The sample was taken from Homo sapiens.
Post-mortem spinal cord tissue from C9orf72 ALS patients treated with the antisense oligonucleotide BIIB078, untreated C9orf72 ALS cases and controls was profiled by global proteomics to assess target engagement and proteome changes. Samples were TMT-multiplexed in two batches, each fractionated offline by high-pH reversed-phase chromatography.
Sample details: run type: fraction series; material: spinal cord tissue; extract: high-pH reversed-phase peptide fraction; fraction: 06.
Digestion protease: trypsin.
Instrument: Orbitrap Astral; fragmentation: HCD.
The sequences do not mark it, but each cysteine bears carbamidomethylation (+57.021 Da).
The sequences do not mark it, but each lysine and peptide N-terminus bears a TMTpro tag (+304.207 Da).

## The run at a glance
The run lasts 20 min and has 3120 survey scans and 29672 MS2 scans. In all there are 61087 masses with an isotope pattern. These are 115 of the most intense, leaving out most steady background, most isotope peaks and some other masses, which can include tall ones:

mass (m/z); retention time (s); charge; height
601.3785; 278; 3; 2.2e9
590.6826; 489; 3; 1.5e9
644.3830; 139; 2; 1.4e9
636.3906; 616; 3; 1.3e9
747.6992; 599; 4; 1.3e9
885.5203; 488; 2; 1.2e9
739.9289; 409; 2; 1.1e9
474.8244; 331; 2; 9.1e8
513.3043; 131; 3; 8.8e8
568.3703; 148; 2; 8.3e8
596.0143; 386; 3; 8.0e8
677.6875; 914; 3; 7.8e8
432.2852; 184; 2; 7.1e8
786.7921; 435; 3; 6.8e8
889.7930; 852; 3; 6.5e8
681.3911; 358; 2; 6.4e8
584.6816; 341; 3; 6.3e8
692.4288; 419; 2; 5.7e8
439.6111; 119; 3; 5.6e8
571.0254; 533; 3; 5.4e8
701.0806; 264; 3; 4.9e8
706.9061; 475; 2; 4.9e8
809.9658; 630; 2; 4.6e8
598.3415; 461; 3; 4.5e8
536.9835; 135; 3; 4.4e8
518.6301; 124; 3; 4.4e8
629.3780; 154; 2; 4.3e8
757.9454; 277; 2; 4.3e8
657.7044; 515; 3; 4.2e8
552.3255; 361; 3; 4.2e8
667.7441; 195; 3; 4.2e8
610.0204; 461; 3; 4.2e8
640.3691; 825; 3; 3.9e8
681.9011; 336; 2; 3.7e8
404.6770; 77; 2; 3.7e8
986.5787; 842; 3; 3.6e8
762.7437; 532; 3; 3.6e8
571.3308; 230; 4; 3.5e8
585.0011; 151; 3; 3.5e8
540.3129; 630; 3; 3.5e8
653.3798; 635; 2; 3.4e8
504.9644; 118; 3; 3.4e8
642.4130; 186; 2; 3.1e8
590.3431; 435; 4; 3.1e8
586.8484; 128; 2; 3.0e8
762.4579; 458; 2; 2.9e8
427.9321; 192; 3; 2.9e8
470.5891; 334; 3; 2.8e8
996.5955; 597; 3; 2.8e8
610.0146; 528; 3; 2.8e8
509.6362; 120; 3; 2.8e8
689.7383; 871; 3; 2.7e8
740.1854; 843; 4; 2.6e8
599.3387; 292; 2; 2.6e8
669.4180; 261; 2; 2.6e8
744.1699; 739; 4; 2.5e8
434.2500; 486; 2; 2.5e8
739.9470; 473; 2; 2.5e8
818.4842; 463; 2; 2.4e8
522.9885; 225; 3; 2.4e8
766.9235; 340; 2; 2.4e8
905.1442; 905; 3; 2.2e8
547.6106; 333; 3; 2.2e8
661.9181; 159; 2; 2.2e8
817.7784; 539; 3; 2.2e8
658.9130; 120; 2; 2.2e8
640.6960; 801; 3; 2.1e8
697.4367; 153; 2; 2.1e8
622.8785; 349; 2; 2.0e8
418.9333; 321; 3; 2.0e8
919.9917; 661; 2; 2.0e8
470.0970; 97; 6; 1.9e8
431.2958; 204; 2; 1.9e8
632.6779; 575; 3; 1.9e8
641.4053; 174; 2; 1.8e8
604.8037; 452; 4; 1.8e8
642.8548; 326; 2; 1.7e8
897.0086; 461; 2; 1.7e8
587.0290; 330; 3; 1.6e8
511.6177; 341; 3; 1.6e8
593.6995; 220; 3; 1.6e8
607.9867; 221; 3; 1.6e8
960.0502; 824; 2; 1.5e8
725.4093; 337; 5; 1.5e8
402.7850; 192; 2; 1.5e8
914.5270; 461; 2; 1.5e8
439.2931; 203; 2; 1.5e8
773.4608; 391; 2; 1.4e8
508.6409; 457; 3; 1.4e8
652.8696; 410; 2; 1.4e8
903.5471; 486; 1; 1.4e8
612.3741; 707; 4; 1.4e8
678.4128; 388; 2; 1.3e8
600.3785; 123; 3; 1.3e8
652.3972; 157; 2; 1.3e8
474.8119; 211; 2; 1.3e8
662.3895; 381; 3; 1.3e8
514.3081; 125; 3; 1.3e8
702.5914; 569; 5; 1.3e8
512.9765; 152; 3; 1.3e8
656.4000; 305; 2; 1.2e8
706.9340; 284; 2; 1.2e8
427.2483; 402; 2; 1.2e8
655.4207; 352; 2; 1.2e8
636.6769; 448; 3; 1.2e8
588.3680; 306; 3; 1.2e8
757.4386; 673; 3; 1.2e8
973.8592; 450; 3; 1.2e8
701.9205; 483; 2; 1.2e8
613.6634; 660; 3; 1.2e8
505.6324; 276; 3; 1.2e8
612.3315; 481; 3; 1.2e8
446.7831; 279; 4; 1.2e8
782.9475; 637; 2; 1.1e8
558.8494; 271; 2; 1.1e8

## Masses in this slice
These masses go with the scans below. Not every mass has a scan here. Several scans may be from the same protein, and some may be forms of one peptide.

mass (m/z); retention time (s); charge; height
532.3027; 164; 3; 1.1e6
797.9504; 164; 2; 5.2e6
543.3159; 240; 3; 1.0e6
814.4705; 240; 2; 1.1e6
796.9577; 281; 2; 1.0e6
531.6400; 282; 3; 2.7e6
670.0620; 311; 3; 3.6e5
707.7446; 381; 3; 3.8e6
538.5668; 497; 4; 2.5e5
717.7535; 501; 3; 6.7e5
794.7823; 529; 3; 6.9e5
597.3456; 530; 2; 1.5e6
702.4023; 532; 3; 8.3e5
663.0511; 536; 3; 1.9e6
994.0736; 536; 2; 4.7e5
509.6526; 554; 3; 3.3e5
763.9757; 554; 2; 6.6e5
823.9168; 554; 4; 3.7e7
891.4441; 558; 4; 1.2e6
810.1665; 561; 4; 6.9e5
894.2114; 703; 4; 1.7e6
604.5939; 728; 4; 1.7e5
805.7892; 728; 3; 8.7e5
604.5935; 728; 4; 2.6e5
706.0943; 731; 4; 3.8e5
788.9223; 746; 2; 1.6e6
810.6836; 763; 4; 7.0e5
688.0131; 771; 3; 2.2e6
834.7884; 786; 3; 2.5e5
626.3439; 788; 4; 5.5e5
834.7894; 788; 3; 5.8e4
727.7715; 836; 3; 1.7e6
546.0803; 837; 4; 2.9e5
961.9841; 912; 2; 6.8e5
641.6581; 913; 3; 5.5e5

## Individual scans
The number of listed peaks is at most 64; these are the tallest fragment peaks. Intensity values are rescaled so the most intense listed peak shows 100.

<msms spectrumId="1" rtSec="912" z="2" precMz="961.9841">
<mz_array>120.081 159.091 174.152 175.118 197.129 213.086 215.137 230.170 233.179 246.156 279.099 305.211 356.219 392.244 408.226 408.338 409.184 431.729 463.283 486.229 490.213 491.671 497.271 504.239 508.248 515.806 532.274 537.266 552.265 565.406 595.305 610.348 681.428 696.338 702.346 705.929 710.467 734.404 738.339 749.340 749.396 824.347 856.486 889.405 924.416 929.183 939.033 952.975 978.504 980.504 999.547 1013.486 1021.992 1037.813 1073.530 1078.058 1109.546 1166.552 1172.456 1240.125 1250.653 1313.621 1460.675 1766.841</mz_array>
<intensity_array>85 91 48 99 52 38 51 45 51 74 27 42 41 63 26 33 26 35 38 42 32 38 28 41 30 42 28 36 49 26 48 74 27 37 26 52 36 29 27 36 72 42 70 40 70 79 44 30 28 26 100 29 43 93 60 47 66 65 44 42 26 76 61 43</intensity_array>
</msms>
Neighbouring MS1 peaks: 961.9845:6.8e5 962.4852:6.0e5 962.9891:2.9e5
Top hit: SAFFLEWFSEEAR
How sure: 99%
Annotation: {"b6+": 999.547, "y1+": 175.118, "imm. W": 159.091, "imm. F": 120.081, "y10+": 1313.621, "b3+": 610.348, "y2+": 246.156, "y7+": 924.416, "y9+": 1166.552, "b1+": 392.244, "y11+": 1460.675, "tag ion": 305.211, "y4-H2O+": 486.229, "y4+": 504.239, "b2+": 463.283, "internal FFLE": 537.266, "precursor-H2O++": 952.975, "y6+": 738.339, "internal FFL": 408.226}

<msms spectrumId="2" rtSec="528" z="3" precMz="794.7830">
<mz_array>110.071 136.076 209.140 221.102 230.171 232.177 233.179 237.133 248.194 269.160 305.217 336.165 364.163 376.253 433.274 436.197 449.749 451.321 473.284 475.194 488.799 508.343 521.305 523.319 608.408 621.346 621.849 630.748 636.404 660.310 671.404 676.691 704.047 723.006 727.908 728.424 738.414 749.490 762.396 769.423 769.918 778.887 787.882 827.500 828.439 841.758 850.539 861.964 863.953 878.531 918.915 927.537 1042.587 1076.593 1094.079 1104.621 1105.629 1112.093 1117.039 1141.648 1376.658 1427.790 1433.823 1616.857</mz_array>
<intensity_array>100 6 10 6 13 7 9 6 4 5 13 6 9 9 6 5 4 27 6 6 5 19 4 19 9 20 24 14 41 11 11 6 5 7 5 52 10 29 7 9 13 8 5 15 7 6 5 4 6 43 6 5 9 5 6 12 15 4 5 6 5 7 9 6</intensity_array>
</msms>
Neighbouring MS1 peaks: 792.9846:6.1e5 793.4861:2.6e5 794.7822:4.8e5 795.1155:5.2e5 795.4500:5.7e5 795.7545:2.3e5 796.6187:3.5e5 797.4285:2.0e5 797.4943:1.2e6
Top hit: AFLIEPEHVNTVGYGK
How sure: 99%
Annotation: {"imm. H": 110.071, "y4+": 728.424, "b5+": 878.531, "b3+": 636.404, "b4+": 749.490, "y1+": 451.321, "b8++ iso1": 621.849, "b8++": 621.346, "y2+": 508.343, "b2+": 523.319, "b7+ iso1": 1105.629, "y5+": 827.500, "b11-NH3++": 769.918, "tag ion": 305.217, "b7+": 1104.621, "y3+": 671.404, "internal HV-CO": 209.140, "b1+": 376.253, "y7+": 1042.587, "a3+": 608.408, "b11-H2O++": 769.423, "internal PEH": 364.163, "y8+": 1141.648, "imm. Y": 136.076, "internal HV": 237.133, "b10++": 727.908, "a5+": 850.539}

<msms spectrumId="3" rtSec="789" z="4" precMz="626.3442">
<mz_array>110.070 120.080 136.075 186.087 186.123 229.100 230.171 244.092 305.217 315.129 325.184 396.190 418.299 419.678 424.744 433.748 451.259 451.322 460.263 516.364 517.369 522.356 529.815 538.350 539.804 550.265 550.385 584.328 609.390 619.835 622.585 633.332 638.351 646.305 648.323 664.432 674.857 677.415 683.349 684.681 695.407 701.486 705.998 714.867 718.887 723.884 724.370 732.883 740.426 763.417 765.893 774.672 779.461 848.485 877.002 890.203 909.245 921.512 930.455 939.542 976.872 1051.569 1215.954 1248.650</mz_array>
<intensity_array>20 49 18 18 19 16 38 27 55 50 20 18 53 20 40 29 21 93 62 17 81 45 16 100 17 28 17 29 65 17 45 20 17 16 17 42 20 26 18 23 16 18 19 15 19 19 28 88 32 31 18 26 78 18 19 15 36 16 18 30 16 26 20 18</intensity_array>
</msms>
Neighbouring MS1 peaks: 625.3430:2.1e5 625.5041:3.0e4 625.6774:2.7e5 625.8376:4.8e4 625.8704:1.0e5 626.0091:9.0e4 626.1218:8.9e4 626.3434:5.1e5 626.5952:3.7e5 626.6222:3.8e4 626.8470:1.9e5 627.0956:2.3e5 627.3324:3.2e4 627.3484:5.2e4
Top hit: IVFDSANVDQAVAGAMASK
How sure: 99%
Annotation: {"y2+": 538.350, "y1+": 451.322, "b2+": 517.369, "b4+": 779.461, "y3+": 609.390, "b1+": 418.299, "internal DQA": 315.129, "imm. F": 120.080, "b3+": 664.432, "y4+": 740.426, "y7+": 939.542, "b7+": 1051.569, "b9-NH3+": 1248.650, "b5-H2O+": 848.485, "y7-H2O+": 921.512}

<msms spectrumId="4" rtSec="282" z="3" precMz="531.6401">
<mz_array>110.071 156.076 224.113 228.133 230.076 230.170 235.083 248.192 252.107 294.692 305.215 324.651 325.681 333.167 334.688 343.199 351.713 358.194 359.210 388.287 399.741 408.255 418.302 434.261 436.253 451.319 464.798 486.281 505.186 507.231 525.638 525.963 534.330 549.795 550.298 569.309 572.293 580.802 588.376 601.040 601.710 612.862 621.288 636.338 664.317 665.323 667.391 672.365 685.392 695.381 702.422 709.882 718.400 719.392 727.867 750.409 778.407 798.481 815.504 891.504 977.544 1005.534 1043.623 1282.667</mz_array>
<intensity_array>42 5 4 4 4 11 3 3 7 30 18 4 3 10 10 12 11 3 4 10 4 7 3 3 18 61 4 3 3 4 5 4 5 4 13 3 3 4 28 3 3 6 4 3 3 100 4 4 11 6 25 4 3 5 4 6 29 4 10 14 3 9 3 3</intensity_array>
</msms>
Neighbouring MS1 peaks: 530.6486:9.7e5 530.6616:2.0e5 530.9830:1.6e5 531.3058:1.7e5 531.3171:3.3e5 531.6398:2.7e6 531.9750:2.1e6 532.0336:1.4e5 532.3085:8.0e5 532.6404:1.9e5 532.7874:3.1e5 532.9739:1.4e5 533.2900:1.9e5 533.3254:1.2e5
Top hit: MNDILNHK
How sure: 99%
Annotation: {"b3+": 665.323, "y1+": 451.319, "imm. H": 110.071, "y2++": 294.692, "b4+": 778.407, "y2+": 588.376, "y3+": 702.422, "tag ion": 305.215, "b1+": 436.253, "b2+": 550.298, "y3-NH3++": 343.199, "y3-NH3+": 685.392, "y3++": 351.713, "y4+": 815.504, "b6+": 1005.534, "y4++": 408.255, "internal NH": 252.107, "a4+": 750.409, "precursor-H2O+++": 525.638, "precursor-NH3+++": 525.963, "y4-NH3+": 798.481, "y5++": 464.798, "internal LN": 228.133, "internal NH-CO": 224.113, "y4-NH3++": 399.741, "internal ND": 230.076, "y6+": 1043.623, "a6+": 977.544}

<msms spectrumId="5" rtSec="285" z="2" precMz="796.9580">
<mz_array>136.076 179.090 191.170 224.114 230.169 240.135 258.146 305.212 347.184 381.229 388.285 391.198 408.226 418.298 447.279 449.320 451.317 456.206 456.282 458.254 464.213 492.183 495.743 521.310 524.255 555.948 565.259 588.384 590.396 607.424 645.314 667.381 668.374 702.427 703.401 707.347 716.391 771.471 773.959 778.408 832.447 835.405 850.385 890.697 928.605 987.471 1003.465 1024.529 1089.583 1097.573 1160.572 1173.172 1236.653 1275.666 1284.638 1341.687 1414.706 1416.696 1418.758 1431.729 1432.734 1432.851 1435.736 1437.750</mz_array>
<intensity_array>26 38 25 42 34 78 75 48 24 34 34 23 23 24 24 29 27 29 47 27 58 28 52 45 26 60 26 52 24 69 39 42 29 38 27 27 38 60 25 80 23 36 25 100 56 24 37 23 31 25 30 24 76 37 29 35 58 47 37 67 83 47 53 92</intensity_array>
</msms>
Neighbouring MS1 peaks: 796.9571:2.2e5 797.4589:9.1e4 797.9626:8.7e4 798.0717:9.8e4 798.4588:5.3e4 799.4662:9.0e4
The same neutral mass as scan 4, in a different charge state and at about the same time. Shared peaks include scan 4's b4+, y1+, y2+ and y3+.
Top hit: MNDILNHK
How sure: 90%
Annotation: {"b4+": 778.408, "y5+": 928.605, "y2+": 588.384, "y5-NH3++": 456.282, "y3+": 702.427, "y1+": 451.317}

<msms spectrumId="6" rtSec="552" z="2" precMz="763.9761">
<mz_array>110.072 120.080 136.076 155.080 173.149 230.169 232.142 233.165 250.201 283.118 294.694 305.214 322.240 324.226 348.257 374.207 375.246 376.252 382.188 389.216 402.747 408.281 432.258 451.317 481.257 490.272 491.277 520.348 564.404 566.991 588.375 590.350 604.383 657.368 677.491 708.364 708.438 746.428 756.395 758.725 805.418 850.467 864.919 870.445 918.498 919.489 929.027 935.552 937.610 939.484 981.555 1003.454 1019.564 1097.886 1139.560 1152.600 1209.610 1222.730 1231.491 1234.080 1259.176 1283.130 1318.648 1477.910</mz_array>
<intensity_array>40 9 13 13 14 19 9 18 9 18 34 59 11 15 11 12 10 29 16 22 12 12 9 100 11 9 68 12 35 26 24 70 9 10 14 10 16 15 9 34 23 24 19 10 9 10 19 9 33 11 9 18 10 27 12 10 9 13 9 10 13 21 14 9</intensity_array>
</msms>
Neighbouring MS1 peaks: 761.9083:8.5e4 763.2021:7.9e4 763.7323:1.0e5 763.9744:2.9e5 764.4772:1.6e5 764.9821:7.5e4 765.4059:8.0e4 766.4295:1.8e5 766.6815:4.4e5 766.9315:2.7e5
Top hit: ADVPYILK
How sure: 98%
Annotation: {"y1+": 451.317, "b3+": 590.350, "b2+": 491.277, "tag ion": 305.214, "y2+": 564.404, "y5+": 937.610, "b1+": 376.252, "b5+": 850.467, "y3+": 677.491, "imm. Y": 136.076, "internal PYI": 374.207, "a1+": 348.257}

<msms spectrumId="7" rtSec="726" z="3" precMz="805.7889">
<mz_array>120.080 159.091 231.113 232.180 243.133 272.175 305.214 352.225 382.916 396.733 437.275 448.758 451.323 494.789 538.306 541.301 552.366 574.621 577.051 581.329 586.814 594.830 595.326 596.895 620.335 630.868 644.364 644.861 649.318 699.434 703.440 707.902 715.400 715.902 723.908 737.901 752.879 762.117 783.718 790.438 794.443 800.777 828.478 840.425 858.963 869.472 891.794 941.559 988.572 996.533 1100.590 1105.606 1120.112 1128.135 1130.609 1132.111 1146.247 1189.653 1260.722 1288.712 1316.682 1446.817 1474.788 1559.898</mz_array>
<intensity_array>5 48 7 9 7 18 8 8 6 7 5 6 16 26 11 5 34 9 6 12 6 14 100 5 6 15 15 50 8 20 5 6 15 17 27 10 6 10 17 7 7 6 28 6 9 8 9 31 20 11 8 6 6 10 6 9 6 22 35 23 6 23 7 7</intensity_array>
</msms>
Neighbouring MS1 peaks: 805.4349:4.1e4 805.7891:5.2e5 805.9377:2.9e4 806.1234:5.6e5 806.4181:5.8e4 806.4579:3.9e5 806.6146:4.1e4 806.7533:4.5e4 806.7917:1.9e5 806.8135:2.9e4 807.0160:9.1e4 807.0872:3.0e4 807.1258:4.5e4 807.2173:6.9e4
Top hit: RIEGLDSNVWIEFTK
How sure: 99%
Annotation: {"b8++": 595.326, "b9++": 644.861, "imm. W": 159.091, "a9+": 1260.722, "y2+": 552.366, "y5+": 941.559, "y4+": 828.478, "b6++": 494.789, "b9+": 1288.712, "b8+": 1189.653, "b6+": 988.572, "y3+": 699.434, "y1+": 451.323, "b7++": 538.306, "b10++": 737.901, "b12++": 858.963, "b3++": 352.225, "tag ion": 305.214, "b10+": 1474.788, "b11++": 794.443, "internal IE": 243.133, "b8-NH3++": 586.814, "imm. F": 120.080, "b3+": 703.440, "b5++": 437.275}

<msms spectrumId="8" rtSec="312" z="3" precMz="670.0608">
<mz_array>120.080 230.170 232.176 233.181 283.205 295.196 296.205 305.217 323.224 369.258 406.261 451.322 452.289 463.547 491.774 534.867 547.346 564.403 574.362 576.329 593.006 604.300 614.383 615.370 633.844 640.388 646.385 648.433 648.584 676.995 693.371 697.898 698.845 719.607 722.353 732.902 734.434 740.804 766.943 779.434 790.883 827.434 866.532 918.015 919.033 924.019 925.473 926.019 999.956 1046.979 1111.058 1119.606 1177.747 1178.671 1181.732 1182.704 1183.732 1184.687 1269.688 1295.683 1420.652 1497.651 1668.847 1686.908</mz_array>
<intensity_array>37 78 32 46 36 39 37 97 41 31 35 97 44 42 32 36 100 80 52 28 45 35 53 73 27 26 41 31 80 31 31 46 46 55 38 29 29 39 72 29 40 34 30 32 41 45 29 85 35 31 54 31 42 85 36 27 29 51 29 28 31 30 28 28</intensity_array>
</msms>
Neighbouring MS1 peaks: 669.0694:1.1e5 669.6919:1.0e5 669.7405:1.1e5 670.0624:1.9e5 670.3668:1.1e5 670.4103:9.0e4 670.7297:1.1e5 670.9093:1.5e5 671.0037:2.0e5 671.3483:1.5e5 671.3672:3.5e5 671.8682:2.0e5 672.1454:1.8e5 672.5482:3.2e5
Top hit: KQVEWDYK
How sure: 90%
Annotation: {"b4++": 547.346, "y1+": 451.322, "y2+": 614.383, "b6++": 697.898, "b1++": 369.258, "b7++": 779.434, "b5++": 640.388}

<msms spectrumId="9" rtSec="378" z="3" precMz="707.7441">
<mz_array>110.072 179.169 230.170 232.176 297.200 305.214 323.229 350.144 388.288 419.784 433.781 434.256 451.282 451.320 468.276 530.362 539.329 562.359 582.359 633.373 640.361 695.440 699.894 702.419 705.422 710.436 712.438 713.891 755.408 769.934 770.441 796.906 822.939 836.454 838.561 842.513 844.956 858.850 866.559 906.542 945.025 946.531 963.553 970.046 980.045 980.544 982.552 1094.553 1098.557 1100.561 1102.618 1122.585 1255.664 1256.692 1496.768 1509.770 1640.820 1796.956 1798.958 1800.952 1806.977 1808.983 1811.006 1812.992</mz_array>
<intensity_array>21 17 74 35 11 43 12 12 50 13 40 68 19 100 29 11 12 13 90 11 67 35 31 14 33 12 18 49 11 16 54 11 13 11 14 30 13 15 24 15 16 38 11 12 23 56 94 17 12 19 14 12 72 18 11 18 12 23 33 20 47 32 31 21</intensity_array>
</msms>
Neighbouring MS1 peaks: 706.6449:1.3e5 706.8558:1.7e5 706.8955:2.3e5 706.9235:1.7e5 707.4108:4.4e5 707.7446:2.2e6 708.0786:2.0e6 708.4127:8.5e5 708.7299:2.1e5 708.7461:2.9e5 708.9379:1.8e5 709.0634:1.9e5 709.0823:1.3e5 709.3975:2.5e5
Top hit: EKAT[Dehydrated]GDIYAMK
How sure: 60%
Annotation: {"y1+": 451.320, "y2+": 582.359, "y9+": 1255.664, "b1+": 434.256, "b9++": 770.441, "tag ion": 305.214, "b2++": 433.781, "b2+": 866.559, "a2+": 838.561, "b5++": 539.329}

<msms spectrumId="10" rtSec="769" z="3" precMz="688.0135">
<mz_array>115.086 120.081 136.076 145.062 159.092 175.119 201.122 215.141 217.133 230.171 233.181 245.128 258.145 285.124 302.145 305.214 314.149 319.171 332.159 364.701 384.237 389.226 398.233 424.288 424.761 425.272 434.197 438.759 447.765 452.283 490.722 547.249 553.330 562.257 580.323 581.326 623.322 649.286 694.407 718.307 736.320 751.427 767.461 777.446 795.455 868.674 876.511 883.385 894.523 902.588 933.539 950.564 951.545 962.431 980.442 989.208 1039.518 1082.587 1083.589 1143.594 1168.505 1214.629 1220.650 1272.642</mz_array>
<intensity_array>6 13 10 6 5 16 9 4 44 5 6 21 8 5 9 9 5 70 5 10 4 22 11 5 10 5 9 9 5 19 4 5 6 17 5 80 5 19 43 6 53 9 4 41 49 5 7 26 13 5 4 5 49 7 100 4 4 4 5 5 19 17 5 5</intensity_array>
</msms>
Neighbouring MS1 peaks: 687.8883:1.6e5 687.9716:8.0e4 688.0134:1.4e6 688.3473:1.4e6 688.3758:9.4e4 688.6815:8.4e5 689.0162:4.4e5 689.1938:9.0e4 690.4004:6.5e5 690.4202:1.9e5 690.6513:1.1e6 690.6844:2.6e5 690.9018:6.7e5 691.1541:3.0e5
Top hit: FEITVGMPFSSGADGSR
How sure: 99%
Annotation: {"y10+": 980.442, "b2+": 581.326, "y3+": 319.171, "y8+": 736.320, "b6+": 951.545, "b4+": 795.455, "internal PF-CO": 217.133, "b3+": 694.407, "b4-H2O+": 777.446, "y9+": 883.385, "internal PF": 245.128, "y7+": 649.286, "b1+": 452.283, "y12+": 1168.505, "y6+": 562.257, "y1+": 175.119, "b5+": 894.523, "imm. F": 120.081, "y3-NH3+": 302.145, "tag ion": 305.214, "y4+": 434.197, "internal TV": 201.122, "internal TVG": 258.145, "b5-H2O+": 876.511, "y10-H2O+": 962.431, "a2+": 553.330, "y8-H2O+": 718.307, "internal SG": 145.062, "internal PFS": 332.159, "internal PFS-H2O": 314.149, "a1+": 424.288, "internal PFSSGA": 547.249, "b7+ iso1": 1083.589, "y10++": 490.722, "b7+": 1082.587, "b6-H2O+": 933.539, "internal IT": 215.141, "a4+": 767.461}

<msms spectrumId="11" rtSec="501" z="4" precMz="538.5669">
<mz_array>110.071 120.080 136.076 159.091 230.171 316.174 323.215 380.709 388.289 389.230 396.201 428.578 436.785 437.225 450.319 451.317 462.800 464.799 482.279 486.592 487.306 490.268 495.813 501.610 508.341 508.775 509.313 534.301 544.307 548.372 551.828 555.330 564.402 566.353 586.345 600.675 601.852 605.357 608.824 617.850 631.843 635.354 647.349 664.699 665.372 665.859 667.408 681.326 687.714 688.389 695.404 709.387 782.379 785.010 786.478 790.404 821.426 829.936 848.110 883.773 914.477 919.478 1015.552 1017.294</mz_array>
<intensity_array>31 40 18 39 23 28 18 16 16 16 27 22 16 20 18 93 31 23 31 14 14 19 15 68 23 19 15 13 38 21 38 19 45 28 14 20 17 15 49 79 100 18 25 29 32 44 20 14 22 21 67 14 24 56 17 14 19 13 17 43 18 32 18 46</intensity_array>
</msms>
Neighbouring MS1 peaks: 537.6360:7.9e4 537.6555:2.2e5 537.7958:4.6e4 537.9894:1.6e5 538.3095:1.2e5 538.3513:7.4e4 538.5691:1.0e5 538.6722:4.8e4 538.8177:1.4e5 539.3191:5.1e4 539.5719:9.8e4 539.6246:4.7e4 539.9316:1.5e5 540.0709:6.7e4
Top hit: RLNLATECLPLDK
How sure: 99%
Annotation: {"b8++": 631.843, "y1+": 451.317, "b7++": 551.828, "y2+": 566.353, "b9++": 688.389, "b5++": 436.785, "b6++": 487.306, "precursor-NH3++++": 534.301}

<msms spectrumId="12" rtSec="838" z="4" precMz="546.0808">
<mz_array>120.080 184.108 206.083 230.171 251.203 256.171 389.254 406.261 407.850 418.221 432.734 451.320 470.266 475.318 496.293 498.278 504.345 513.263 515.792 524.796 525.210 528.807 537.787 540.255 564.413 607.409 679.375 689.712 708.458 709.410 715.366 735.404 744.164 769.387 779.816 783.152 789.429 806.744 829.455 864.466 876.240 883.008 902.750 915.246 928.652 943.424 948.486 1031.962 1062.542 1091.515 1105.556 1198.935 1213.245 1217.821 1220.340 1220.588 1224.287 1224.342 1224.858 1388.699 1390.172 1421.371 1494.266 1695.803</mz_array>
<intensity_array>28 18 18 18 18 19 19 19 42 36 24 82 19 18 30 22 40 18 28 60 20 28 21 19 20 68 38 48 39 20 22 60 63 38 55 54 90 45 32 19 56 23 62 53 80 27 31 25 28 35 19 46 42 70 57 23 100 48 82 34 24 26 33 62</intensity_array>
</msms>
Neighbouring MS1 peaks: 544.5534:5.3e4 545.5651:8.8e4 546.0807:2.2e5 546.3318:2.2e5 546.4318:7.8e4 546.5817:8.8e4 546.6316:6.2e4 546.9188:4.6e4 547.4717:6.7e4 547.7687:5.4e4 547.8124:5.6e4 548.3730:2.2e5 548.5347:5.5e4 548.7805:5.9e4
Top hit: TLTDELAALQITGVK
How sure: 90%
Annotation: {"y1+": 451.320, "y3+": 607.409, "y4+": 708.458, "b1+": 406.261, "b5+": 864.466}

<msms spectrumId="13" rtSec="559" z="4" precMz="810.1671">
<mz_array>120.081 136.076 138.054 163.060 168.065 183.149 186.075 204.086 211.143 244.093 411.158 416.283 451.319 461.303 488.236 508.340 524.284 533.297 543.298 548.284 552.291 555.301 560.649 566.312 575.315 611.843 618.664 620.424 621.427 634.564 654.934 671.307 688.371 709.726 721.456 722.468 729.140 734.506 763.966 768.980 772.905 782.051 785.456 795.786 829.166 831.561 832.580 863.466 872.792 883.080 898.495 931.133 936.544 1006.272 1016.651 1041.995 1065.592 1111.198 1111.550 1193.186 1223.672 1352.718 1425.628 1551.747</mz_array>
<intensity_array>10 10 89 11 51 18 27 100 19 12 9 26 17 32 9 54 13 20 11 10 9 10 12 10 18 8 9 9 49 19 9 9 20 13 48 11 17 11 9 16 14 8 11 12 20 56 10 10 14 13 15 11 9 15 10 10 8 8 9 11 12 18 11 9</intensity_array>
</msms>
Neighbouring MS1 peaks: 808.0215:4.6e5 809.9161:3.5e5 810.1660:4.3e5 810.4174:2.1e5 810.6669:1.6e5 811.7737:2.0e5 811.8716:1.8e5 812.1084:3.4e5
Top hit: GVFITN[Glycan:HexNAc2Hex4]ETGQPLIGK at M+1
How sure: 90%
Annotation: {"ox HexNAc": 204.086, "ox HexNAc fragment": 138.054, "y5+": 831.561, "y2+": 508.340, "ox HexNAc-2H2O": 168.065, "y3+": 621.427, "b4+": 721.456, "b2+": 461.303, "ox HexNAc-H2O": 186.075, "y5++": 416.283, "Y3++++": 688.371, "internal PL": 211.143, "internal PL-CO": 183.149, "y1+": 451.319, "b9+": 1223.672, "internal NE": 244.093, "Y1+++": 795.786, "y4+": 734.506, "Y1++": 1193.186, "Y2+++": 863.466, "imm. F": 120.081, "y7+": 1016.651, "b6+": 936.544, "b7+": 1065.592}

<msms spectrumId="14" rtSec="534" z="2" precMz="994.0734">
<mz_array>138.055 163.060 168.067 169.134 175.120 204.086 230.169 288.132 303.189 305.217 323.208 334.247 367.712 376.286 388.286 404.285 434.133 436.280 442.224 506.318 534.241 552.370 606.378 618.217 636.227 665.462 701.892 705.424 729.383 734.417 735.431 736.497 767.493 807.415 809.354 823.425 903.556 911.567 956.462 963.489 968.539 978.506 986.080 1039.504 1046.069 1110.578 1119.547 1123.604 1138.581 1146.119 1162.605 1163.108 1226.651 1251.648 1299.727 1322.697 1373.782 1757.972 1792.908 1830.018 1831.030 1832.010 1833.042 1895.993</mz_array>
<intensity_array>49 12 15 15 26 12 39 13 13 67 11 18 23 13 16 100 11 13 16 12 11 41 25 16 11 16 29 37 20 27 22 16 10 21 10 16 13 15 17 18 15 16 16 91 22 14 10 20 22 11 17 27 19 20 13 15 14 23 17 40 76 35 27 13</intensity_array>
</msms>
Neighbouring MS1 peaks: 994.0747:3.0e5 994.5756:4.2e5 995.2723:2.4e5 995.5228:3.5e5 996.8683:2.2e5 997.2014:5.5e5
Top hit: VTTCGTDVIALTK
How sure: 99%
Annotation: {"b1+": 404.285, "b7+": 1039.504, "tag ion": 305.217, "y2+": 552.370, "b3+": 606.378, "b8+": 1138.581, "b9+": 1251.648, "b5+": 823.425, "y3+": 665.462, "y4+": 736.497, "b10+": 1322.697, "a8+": 1110.578, "a1+": 376.286, "internal CGTD": 434.133}

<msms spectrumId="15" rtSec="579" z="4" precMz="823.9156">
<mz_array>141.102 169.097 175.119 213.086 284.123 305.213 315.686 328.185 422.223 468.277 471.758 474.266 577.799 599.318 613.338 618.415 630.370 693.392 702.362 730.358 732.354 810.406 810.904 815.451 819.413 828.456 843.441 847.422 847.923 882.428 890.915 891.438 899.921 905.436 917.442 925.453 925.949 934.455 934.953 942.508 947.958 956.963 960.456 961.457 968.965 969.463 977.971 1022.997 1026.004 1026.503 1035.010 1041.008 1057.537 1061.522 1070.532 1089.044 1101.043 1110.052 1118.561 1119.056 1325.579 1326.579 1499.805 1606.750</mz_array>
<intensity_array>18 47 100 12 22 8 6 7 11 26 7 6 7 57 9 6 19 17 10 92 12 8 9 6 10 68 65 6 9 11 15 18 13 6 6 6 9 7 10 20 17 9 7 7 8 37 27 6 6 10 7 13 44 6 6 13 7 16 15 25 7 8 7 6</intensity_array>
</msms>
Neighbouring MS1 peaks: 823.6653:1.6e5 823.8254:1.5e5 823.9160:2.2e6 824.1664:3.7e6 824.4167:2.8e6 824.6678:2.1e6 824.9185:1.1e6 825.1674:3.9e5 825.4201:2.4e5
Top hit: YMMIVDPAISSSGPAGSYRPYDEGLRR
How sure: 90%
Annotation: {"y1+": 175.119, "b3+": 730.358, "b4+": 843.441, "b2+": 599.318, "internal PA": 169.097, "b6+": 1057.537, "y18-NH3++": 969.463, "y18++": 977.971, "b1+": 468.277, "y21++ iso1": 1119.056, "internal DPA": 284.123, "b5+": 942.508, "y5+": 630.370, "internal PA-CO": 141.102, "y7-NH3+": 891.438, "y21-NH3++": 1110.052, "y21++": 1118.561, "internal DP": 213.086, "y16-NH3++": 882.428, "a3+": 702.362, "y17++ iso1": 934.953, "precursor-H2O++++": 819.413, "y19-NH3++ iso1": 1026.503, "y17-NH3++": 925.949, "y15++ iso1": 847.923, "y14-NH3++ iso1": 810.904, "y5-NH3+": 613.338, "y18-H2O++": 968.965, "tag ion": 305.213, "y14-NH3++": 810.406, "y17++": 934.455, "internal IVD": 328.185, "y19-NH3++": 1026.004, "y15++": 847.422, "y20-NH3++": 1061.522, "a4+": 815.451, "y5++": 315.686, "y17-H2O++": 925.453}

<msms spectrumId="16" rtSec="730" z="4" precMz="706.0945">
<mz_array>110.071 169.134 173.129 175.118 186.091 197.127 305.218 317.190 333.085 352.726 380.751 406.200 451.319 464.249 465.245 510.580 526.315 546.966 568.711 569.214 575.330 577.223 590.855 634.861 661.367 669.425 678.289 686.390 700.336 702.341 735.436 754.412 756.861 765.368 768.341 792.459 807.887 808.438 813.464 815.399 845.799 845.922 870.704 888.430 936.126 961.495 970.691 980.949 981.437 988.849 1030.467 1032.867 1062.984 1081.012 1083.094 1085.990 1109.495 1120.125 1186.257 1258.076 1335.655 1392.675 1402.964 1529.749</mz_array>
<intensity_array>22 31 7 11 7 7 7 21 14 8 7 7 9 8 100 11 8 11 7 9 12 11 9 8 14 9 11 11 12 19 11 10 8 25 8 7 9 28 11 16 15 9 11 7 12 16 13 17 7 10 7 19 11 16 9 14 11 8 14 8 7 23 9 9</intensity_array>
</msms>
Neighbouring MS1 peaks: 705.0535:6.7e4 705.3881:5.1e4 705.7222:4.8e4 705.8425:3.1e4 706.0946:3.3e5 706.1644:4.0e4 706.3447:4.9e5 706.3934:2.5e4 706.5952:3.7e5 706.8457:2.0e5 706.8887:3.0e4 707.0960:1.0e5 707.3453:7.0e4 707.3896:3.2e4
Top hit: CPVTVCGDVHGQFHDLMELFR
How sure: 99%
Annotation: {"b1+": 465.245, "y6+": 808.438, "y12++": 765.368, "y11+": 1392.675, "imm. H": 110.071, "y16++": 980.949, "y18++": 1081.012, "internal CGD": 333.085, "b3+": 661.367, "y12+++": 510.580, "y1+": 175.118, "b12++": 807.887, "y12+": 1529.749, "y12-NH3++": 756.861, "y10+": 1335.655, "y17++": 1030.467}

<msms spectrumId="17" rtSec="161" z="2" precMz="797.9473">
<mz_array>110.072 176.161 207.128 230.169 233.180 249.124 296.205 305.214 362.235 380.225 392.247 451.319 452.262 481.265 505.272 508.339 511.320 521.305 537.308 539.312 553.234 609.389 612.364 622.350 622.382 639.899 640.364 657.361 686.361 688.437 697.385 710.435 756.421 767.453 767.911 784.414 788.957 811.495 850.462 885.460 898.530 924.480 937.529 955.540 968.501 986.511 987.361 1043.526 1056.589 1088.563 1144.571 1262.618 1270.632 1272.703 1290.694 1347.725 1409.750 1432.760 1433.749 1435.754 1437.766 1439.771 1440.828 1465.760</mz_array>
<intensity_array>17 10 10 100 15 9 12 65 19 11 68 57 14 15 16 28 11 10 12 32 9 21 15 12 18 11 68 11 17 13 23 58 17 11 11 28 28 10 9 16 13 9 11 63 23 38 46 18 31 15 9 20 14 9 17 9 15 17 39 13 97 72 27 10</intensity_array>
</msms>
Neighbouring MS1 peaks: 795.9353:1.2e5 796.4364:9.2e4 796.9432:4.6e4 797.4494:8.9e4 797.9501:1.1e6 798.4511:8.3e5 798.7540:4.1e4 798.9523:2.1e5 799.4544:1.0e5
Top hit: SFTGSTTTGK
How sure: 99%
Annotation: {"b1+": 392.247, "b3+": 640.364, "tag ion": 305.214, "y7+": 955.540, "y4+": 710.435, "y1+": 451.319, "b7+": 986.511, "b2+": 539.312, "y8+": 1056.589, "y2+": 508.339, "b5+": 784.414, "precursor-H2O++": 788.957, "b4+": 697.385, "b7-H2O+": 968.501, "y3+": 609.389, "a5+": 756.421, "b6+": 885.460, "a3+": 612.364, "y6+": 898.530, "b3-H2O+": 622.350, "a2+": 511.320, "y7-H2O+": 937.529, "y5+": 811.495, "b2-H2O+": 521.305, "internal FT": 249.124, "b9+": 1144.571}

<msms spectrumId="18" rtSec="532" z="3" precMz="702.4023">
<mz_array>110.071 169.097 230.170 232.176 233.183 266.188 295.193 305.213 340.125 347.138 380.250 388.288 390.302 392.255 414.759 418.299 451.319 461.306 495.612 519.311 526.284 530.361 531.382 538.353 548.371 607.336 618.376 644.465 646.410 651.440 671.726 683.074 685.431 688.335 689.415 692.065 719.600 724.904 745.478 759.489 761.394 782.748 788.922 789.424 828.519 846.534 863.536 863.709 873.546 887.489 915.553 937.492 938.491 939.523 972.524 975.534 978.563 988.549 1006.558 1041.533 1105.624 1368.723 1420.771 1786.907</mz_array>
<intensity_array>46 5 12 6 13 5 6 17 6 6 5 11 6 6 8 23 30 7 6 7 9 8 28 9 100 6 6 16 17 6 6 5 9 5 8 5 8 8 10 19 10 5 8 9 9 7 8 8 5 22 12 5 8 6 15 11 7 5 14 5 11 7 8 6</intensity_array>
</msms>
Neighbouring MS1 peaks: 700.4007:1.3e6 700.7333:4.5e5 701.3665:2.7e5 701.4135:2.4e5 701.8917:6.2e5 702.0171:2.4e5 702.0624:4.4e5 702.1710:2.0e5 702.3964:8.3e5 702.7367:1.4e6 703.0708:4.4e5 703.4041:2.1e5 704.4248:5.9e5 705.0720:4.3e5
Top hit: LLLDSCVISDHPK
How sure: 99%
Annotation: {"y2+": 548.371, "imm. H": 110.071, "y1+": 451.319, "b2+": 531.382, "b1+": 418.299, "y5+": 887.489, "b4+": 759.489, "tag ion": 305.213, "b3+": 644.465, "b6+": 1006.558, "b7+": 1105.624, "b5-H2O+": 828.519, "y3+": 685.431, "b10+": 1420.771, "y2-H2O+": 530.361, "a6+": 978.563, "internal SCV": 347.138, "a1+": 390.302, "internal SDH": 340.125, "b6-H2O+": 988.549}

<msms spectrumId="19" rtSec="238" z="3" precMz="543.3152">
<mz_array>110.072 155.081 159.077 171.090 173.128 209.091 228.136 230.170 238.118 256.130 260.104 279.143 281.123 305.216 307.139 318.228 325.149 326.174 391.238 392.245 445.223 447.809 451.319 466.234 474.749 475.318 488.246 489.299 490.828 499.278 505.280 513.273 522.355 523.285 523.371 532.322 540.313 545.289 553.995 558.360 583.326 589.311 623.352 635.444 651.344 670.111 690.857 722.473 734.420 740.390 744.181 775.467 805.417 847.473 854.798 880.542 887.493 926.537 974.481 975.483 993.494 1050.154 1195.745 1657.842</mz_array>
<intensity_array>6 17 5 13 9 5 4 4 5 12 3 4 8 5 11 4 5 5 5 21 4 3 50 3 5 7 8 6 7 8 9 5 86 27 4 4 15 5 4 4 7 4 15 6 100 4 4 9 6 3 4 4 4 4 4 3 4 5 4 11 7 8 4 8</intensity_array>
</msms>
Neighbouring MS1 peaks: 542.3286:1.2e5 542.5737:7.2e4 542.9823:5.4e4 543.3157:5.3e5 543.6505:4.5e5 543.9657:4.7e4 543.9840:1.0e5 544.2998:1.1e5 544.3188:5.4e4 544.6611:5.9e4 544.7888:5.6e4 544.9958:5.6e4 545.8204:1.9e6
Top hit: SMQPGTSLAK
How sure: 99%
Annotation: {"b3+": 651.344, "y2+": 522.355, "y1+": 451.319, "b2+": 523.285, "b1+": 392.245, "internal PG": 155.081, "a3+": 623.352, "internal PGT": 256.130, "b7-H2O+": 975.483, "y4+": 722.473, "b2-H2O+": 505.280, "b7+": 993.494, "y7++": 489.299, "y3+": 635.444, "internal GT": 159.077, "internal PGT-H2O": 238.118, "b5+": 805.417, "internal MQ": 260.104, "y6+": 880.542}

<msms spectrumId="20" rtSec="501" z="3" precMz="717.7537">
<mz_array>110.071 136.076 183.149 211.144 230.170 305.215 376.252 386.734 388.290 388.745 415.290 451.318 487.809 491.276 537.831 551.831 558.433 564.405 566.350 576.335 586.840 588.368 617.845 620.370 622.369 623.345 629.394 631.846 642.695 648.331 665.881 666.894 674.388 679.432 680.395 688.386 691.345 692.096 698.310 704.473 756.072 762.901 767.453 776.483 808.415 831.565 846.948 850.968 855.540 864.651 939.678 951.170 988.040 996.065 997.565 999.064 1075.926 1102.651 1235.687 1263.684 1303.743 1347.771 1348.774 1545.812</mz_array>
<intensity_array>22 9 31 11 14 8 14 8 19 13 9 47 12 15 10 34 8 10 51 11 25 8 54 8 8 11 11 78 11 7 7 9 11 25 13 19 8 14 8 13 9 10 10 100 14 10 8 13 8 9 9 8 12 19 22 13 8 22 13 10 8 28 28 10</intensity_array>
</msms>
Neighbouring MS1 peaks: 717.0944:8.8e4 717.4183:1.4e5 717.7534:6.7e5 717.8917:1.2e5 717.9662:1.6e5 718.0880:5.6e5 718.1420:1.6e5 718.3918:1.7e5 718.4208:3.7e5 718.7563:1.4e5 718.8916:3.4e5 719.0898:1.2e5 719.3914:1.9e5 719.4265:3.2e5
Same neutral mass as scan 11, in a different charge state and at about the same time. The peaks in common include that scan's b7++, b8++, b9++, y1+ and y2+.
Top hit: RLNLATECLPLDK
How sure: 99%
Annotation: {"y4+": 776.483, "b8++": 631.846, "y2+": 566.350, "y1+": 451.318, "b7++": 551.831, "y3+": 679.432, "b7+": 1102.651, "b9++": 688.386, "b12++": 850.968, "y4++": 388.745, "tag ion": 305.215, "b5-NH3+": 855.540}

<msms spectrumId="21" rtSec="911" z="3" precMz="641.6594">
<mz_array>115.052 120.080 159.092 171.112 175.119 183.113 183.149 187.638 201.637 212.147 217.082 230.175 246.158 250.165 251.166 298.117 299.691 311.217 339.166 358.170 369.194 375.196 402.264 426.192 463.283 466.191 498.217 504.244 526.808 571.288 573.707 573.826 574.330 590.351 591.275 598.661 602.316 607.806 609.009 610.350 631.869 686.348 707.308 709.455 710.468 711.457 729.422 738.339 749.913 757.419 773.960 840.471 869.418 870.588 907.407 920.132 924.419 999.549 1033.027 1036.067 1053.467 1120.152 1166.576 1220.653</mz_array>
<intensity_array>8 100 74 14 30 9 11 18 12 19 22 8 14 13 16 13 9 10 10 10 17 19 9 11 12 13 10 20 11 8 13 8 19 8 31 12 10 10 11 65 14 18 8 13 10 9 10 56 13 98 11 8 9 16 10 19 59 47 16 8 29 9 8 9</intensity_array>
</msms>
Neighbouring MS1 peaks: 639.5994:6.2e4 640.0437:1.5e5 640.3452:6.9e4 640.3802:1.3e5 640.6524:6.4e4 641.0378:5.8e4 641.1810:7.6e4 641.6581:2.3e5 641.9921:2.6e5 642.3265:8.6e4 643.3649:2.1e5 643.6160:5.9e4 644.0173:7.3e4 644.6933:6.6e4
The same neutral mass as scan 1, at another charge and at about the same time. Recurring here: that scan's b2+, b3+, b6+, y1+, y2+, y4+, y6+ and y7+.
Top hit: SAFFLEWFSEEAR
How sure: 99%
Annotation: {"imm. F": 120.080, "b4+": 757.419, "imm. W": 159.092, "b3+": 610.350, "y7+": 924.419, "y6+": 738.339, "b6+": 999.549, "y5+": 591.275, "y1+": 175.119, "y8+": 1053.467, "internal SE": 217.082, "y4+": 504.244, "y3+": 375.196, "y2+": 246.158, "b2+": 463.283, "a4+": 729.422, "y3-NH3+": 358.170, "y7-NH3+": 907.407}

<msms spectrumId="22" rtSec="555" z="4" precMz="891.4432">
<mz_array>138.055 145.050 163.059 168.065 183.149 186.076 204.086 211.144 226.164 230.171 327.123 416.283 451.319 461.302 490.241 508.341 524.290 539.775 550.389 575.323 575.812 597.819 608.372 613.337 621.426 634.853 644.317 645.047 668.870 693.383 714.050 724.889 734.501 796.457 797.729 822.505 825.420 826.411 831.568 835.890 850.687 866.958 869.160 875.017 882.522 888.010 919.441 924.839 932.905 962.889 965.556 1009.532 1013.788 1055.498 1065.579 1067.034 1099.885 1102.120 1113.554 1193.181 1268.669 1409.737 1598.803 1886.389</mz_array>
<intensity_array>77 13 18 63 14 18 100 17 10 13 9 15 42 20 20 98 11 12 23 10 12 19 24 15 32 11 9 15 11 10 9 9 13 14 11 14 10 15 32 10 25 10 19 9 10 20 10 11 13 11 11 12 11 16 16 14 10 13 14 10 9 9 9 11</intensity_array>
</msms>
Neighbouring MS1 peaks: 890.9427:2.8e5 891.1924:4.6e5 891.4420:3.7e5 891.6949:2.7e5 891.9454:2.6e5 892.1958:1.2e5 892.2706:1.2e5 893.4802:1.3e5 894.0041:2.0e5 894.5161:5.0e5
Top hit: unassigned

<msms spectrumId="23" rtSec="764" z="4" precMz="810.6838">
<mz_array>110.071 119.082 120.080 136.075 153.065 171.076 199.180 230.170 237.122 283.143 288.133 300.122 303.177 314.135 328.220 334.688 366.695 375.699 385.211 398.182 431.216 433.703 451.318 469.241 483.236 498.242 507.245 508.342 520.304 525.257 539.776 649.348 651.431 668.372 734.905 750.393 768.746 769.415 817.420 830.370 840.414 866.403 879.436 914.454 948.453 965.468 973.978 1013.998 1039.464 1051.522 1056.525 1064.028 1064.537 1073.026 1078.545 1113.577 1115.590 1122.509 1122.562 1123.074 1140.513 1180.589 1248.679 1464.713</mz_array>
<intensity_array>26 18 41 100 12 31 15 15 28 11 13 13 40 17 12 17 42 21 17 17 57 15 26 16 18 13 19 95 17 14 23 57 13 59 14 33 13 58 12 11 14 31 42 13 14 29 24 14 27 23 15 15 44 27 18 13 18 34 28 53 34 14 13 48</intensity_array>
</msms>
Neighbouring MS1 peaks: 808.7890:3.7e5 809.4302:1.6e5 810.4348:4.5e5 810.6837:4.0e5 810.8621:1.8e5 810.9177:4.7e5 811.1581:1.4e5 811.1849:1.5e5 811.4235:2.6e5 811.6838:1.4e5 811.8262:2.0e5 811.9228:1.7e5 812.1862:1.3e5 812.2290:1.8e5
Top hit: CSNEAVLVATFHPTDPTVLITCGK at M+1
How sure: 99%
Annotation: {"y2+": 508.342, "y3+": 668.372, "y4+": 769.415, "b18++ iso1": 1123.074, "b17-H2O++ iso1": 1064.537, "imm. F": 120.080, "b5+": 866.403, "b6+": 965.468, "b18++": 1122.562, "b17++": 1073.026, "y1+": 451.318, "imm. H": 110.071, "b15++": 973.978, "b7+": 1078.545, "internal TFHP": 483.236, "y3++": 334.688, "internal PTD": 314.135, "y4++": 385.211, "b17-H2O++": 1064.028, "b16-NH3++": 1013.998, "b6-NH3+": 948.453, "b18-H2O++": 1113.577, "b12++": 817.420, "internal LIT": 328.220}

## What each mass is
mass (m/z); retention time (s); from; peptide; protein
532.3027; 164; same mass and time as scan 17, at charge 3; SFTGSTTTGK; ALDH5A1
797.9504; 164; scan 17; SFTGSTTTGK; ALDH5A1
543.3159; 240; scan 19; SMQPGTSLAK; TRMT10C
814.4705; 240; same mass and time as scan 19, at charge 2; SMQPGTSLAK; TRMT10C
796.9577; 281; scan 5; MNDILNHK; BLMH
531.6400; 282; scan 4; MNDILNHK; BLMH
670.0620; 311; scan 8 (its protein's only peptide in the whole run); KQVEWDYK; GBP4 (rests on one peptide)
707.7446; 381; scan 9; EKAT[Dehydrated]GDIYAMK (uncertain); CIT, if the peptide is right
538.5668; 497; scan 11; RLNLATECLPLDK; TRMT10C
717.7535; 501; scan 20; RLNLATECLPLDK; TRMT10C
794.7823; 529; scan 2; AFLIEPEHVNTVGYGK; VCPIP1
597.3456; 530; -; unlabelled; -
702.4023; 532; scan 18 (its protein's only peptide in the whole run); LLLDSCVISDHPK; SLC6A5 (rests on one peptide)
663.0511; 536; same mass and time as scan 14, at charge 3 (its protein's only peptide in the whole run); VTTCGTDVIALTK; BORCS7 (rests on one peptide)
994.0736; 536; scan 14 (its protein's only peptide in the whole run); VTTCGTDVIALTK; BORCS7 (rests on one peptide)
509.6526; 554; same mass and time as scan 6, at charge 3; ADVPYILK; CIT
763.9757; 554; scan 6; ADVPYILK; CIT
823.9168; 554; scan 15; YMMIVDPAISSSGPAGSYRPYDEGLRR; GAA
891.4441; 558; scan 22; unlabelled; -
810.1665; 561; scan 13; GVFITN[Glycan:HexNAc2Hex4]ETGQPLIGK at M+1; GAA
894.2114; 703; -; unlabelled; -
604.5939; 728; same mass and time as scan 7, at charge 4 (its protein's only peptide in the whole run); RIEGLDSNVWIEFTK; KYAT3 (rests on one peptide)
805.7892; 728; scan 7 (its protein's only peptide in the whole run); RIEGLDSNVWIEFTK; KYAT3 (rests on one peptide)
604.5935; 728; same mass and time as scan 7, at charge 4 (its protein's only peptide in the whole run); RIEGLDSNVWIEFTK; KYAT3 (rests on one peptide)
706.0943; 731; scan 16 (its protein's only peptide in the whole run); CPVTVCGDVHGQFHDLMELFR; PPP2CA (or a close relative) (rests on one peptide)
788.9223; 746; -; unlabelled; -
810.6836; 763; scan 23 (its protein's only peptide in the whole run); CSNEAVLVATFHPTDPTVLITCGK at M+1; EML2 (rests on one peptide)
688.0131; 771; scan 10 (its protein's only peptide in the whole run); FEITVGMPFSSGADGSR; WFS1 (rests on one peptide)
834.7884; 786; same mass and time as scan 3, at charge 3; IVFDSANVDQAVAGAMASK; ALDH5A1
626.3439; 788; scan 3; IVFDSANVDQAVAGAMASK; ALDH5A1
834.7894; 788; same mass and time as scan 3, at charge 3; IVFDSANVDQAVAGAMASK; ALDH5A1
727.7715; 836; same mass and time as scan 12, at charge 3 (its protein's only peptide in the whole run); TLTDELAALQITGVK; HSD17B11 (rests on one peptide)
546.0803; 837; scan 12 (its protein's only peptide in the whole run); TLTDELAALQITGVK; HSD17B11 (rests on one peptide)
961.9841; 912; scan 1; SAFFLEWFSEEAR; ALDH5A1
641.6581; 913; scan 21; SAFFLEWFSEEAR; ALDH5A1

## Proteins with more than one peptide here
- Scans 1, 3, 17 and 21: 3 peptides of Succinate-semialdehyde dehydrogenase, mitochondrial (ALDH5A1, P51649). These scans cover residues 160-172, 281-290 and 314-332 of its 535 residues.
- Scans 11, 19 and 20: 2 peptides of tRNA methyltransferase 10 homolog C (TRMT10C, Q7L0Y3). These scans cover residues 316-325 and 328-340 of its 403 residues.
- Scans 13 and 15: 2 peptides of Lysosomal alpha-glucosidase (GAA, P10253). These scans cover residues 438-479 of its 952 residues.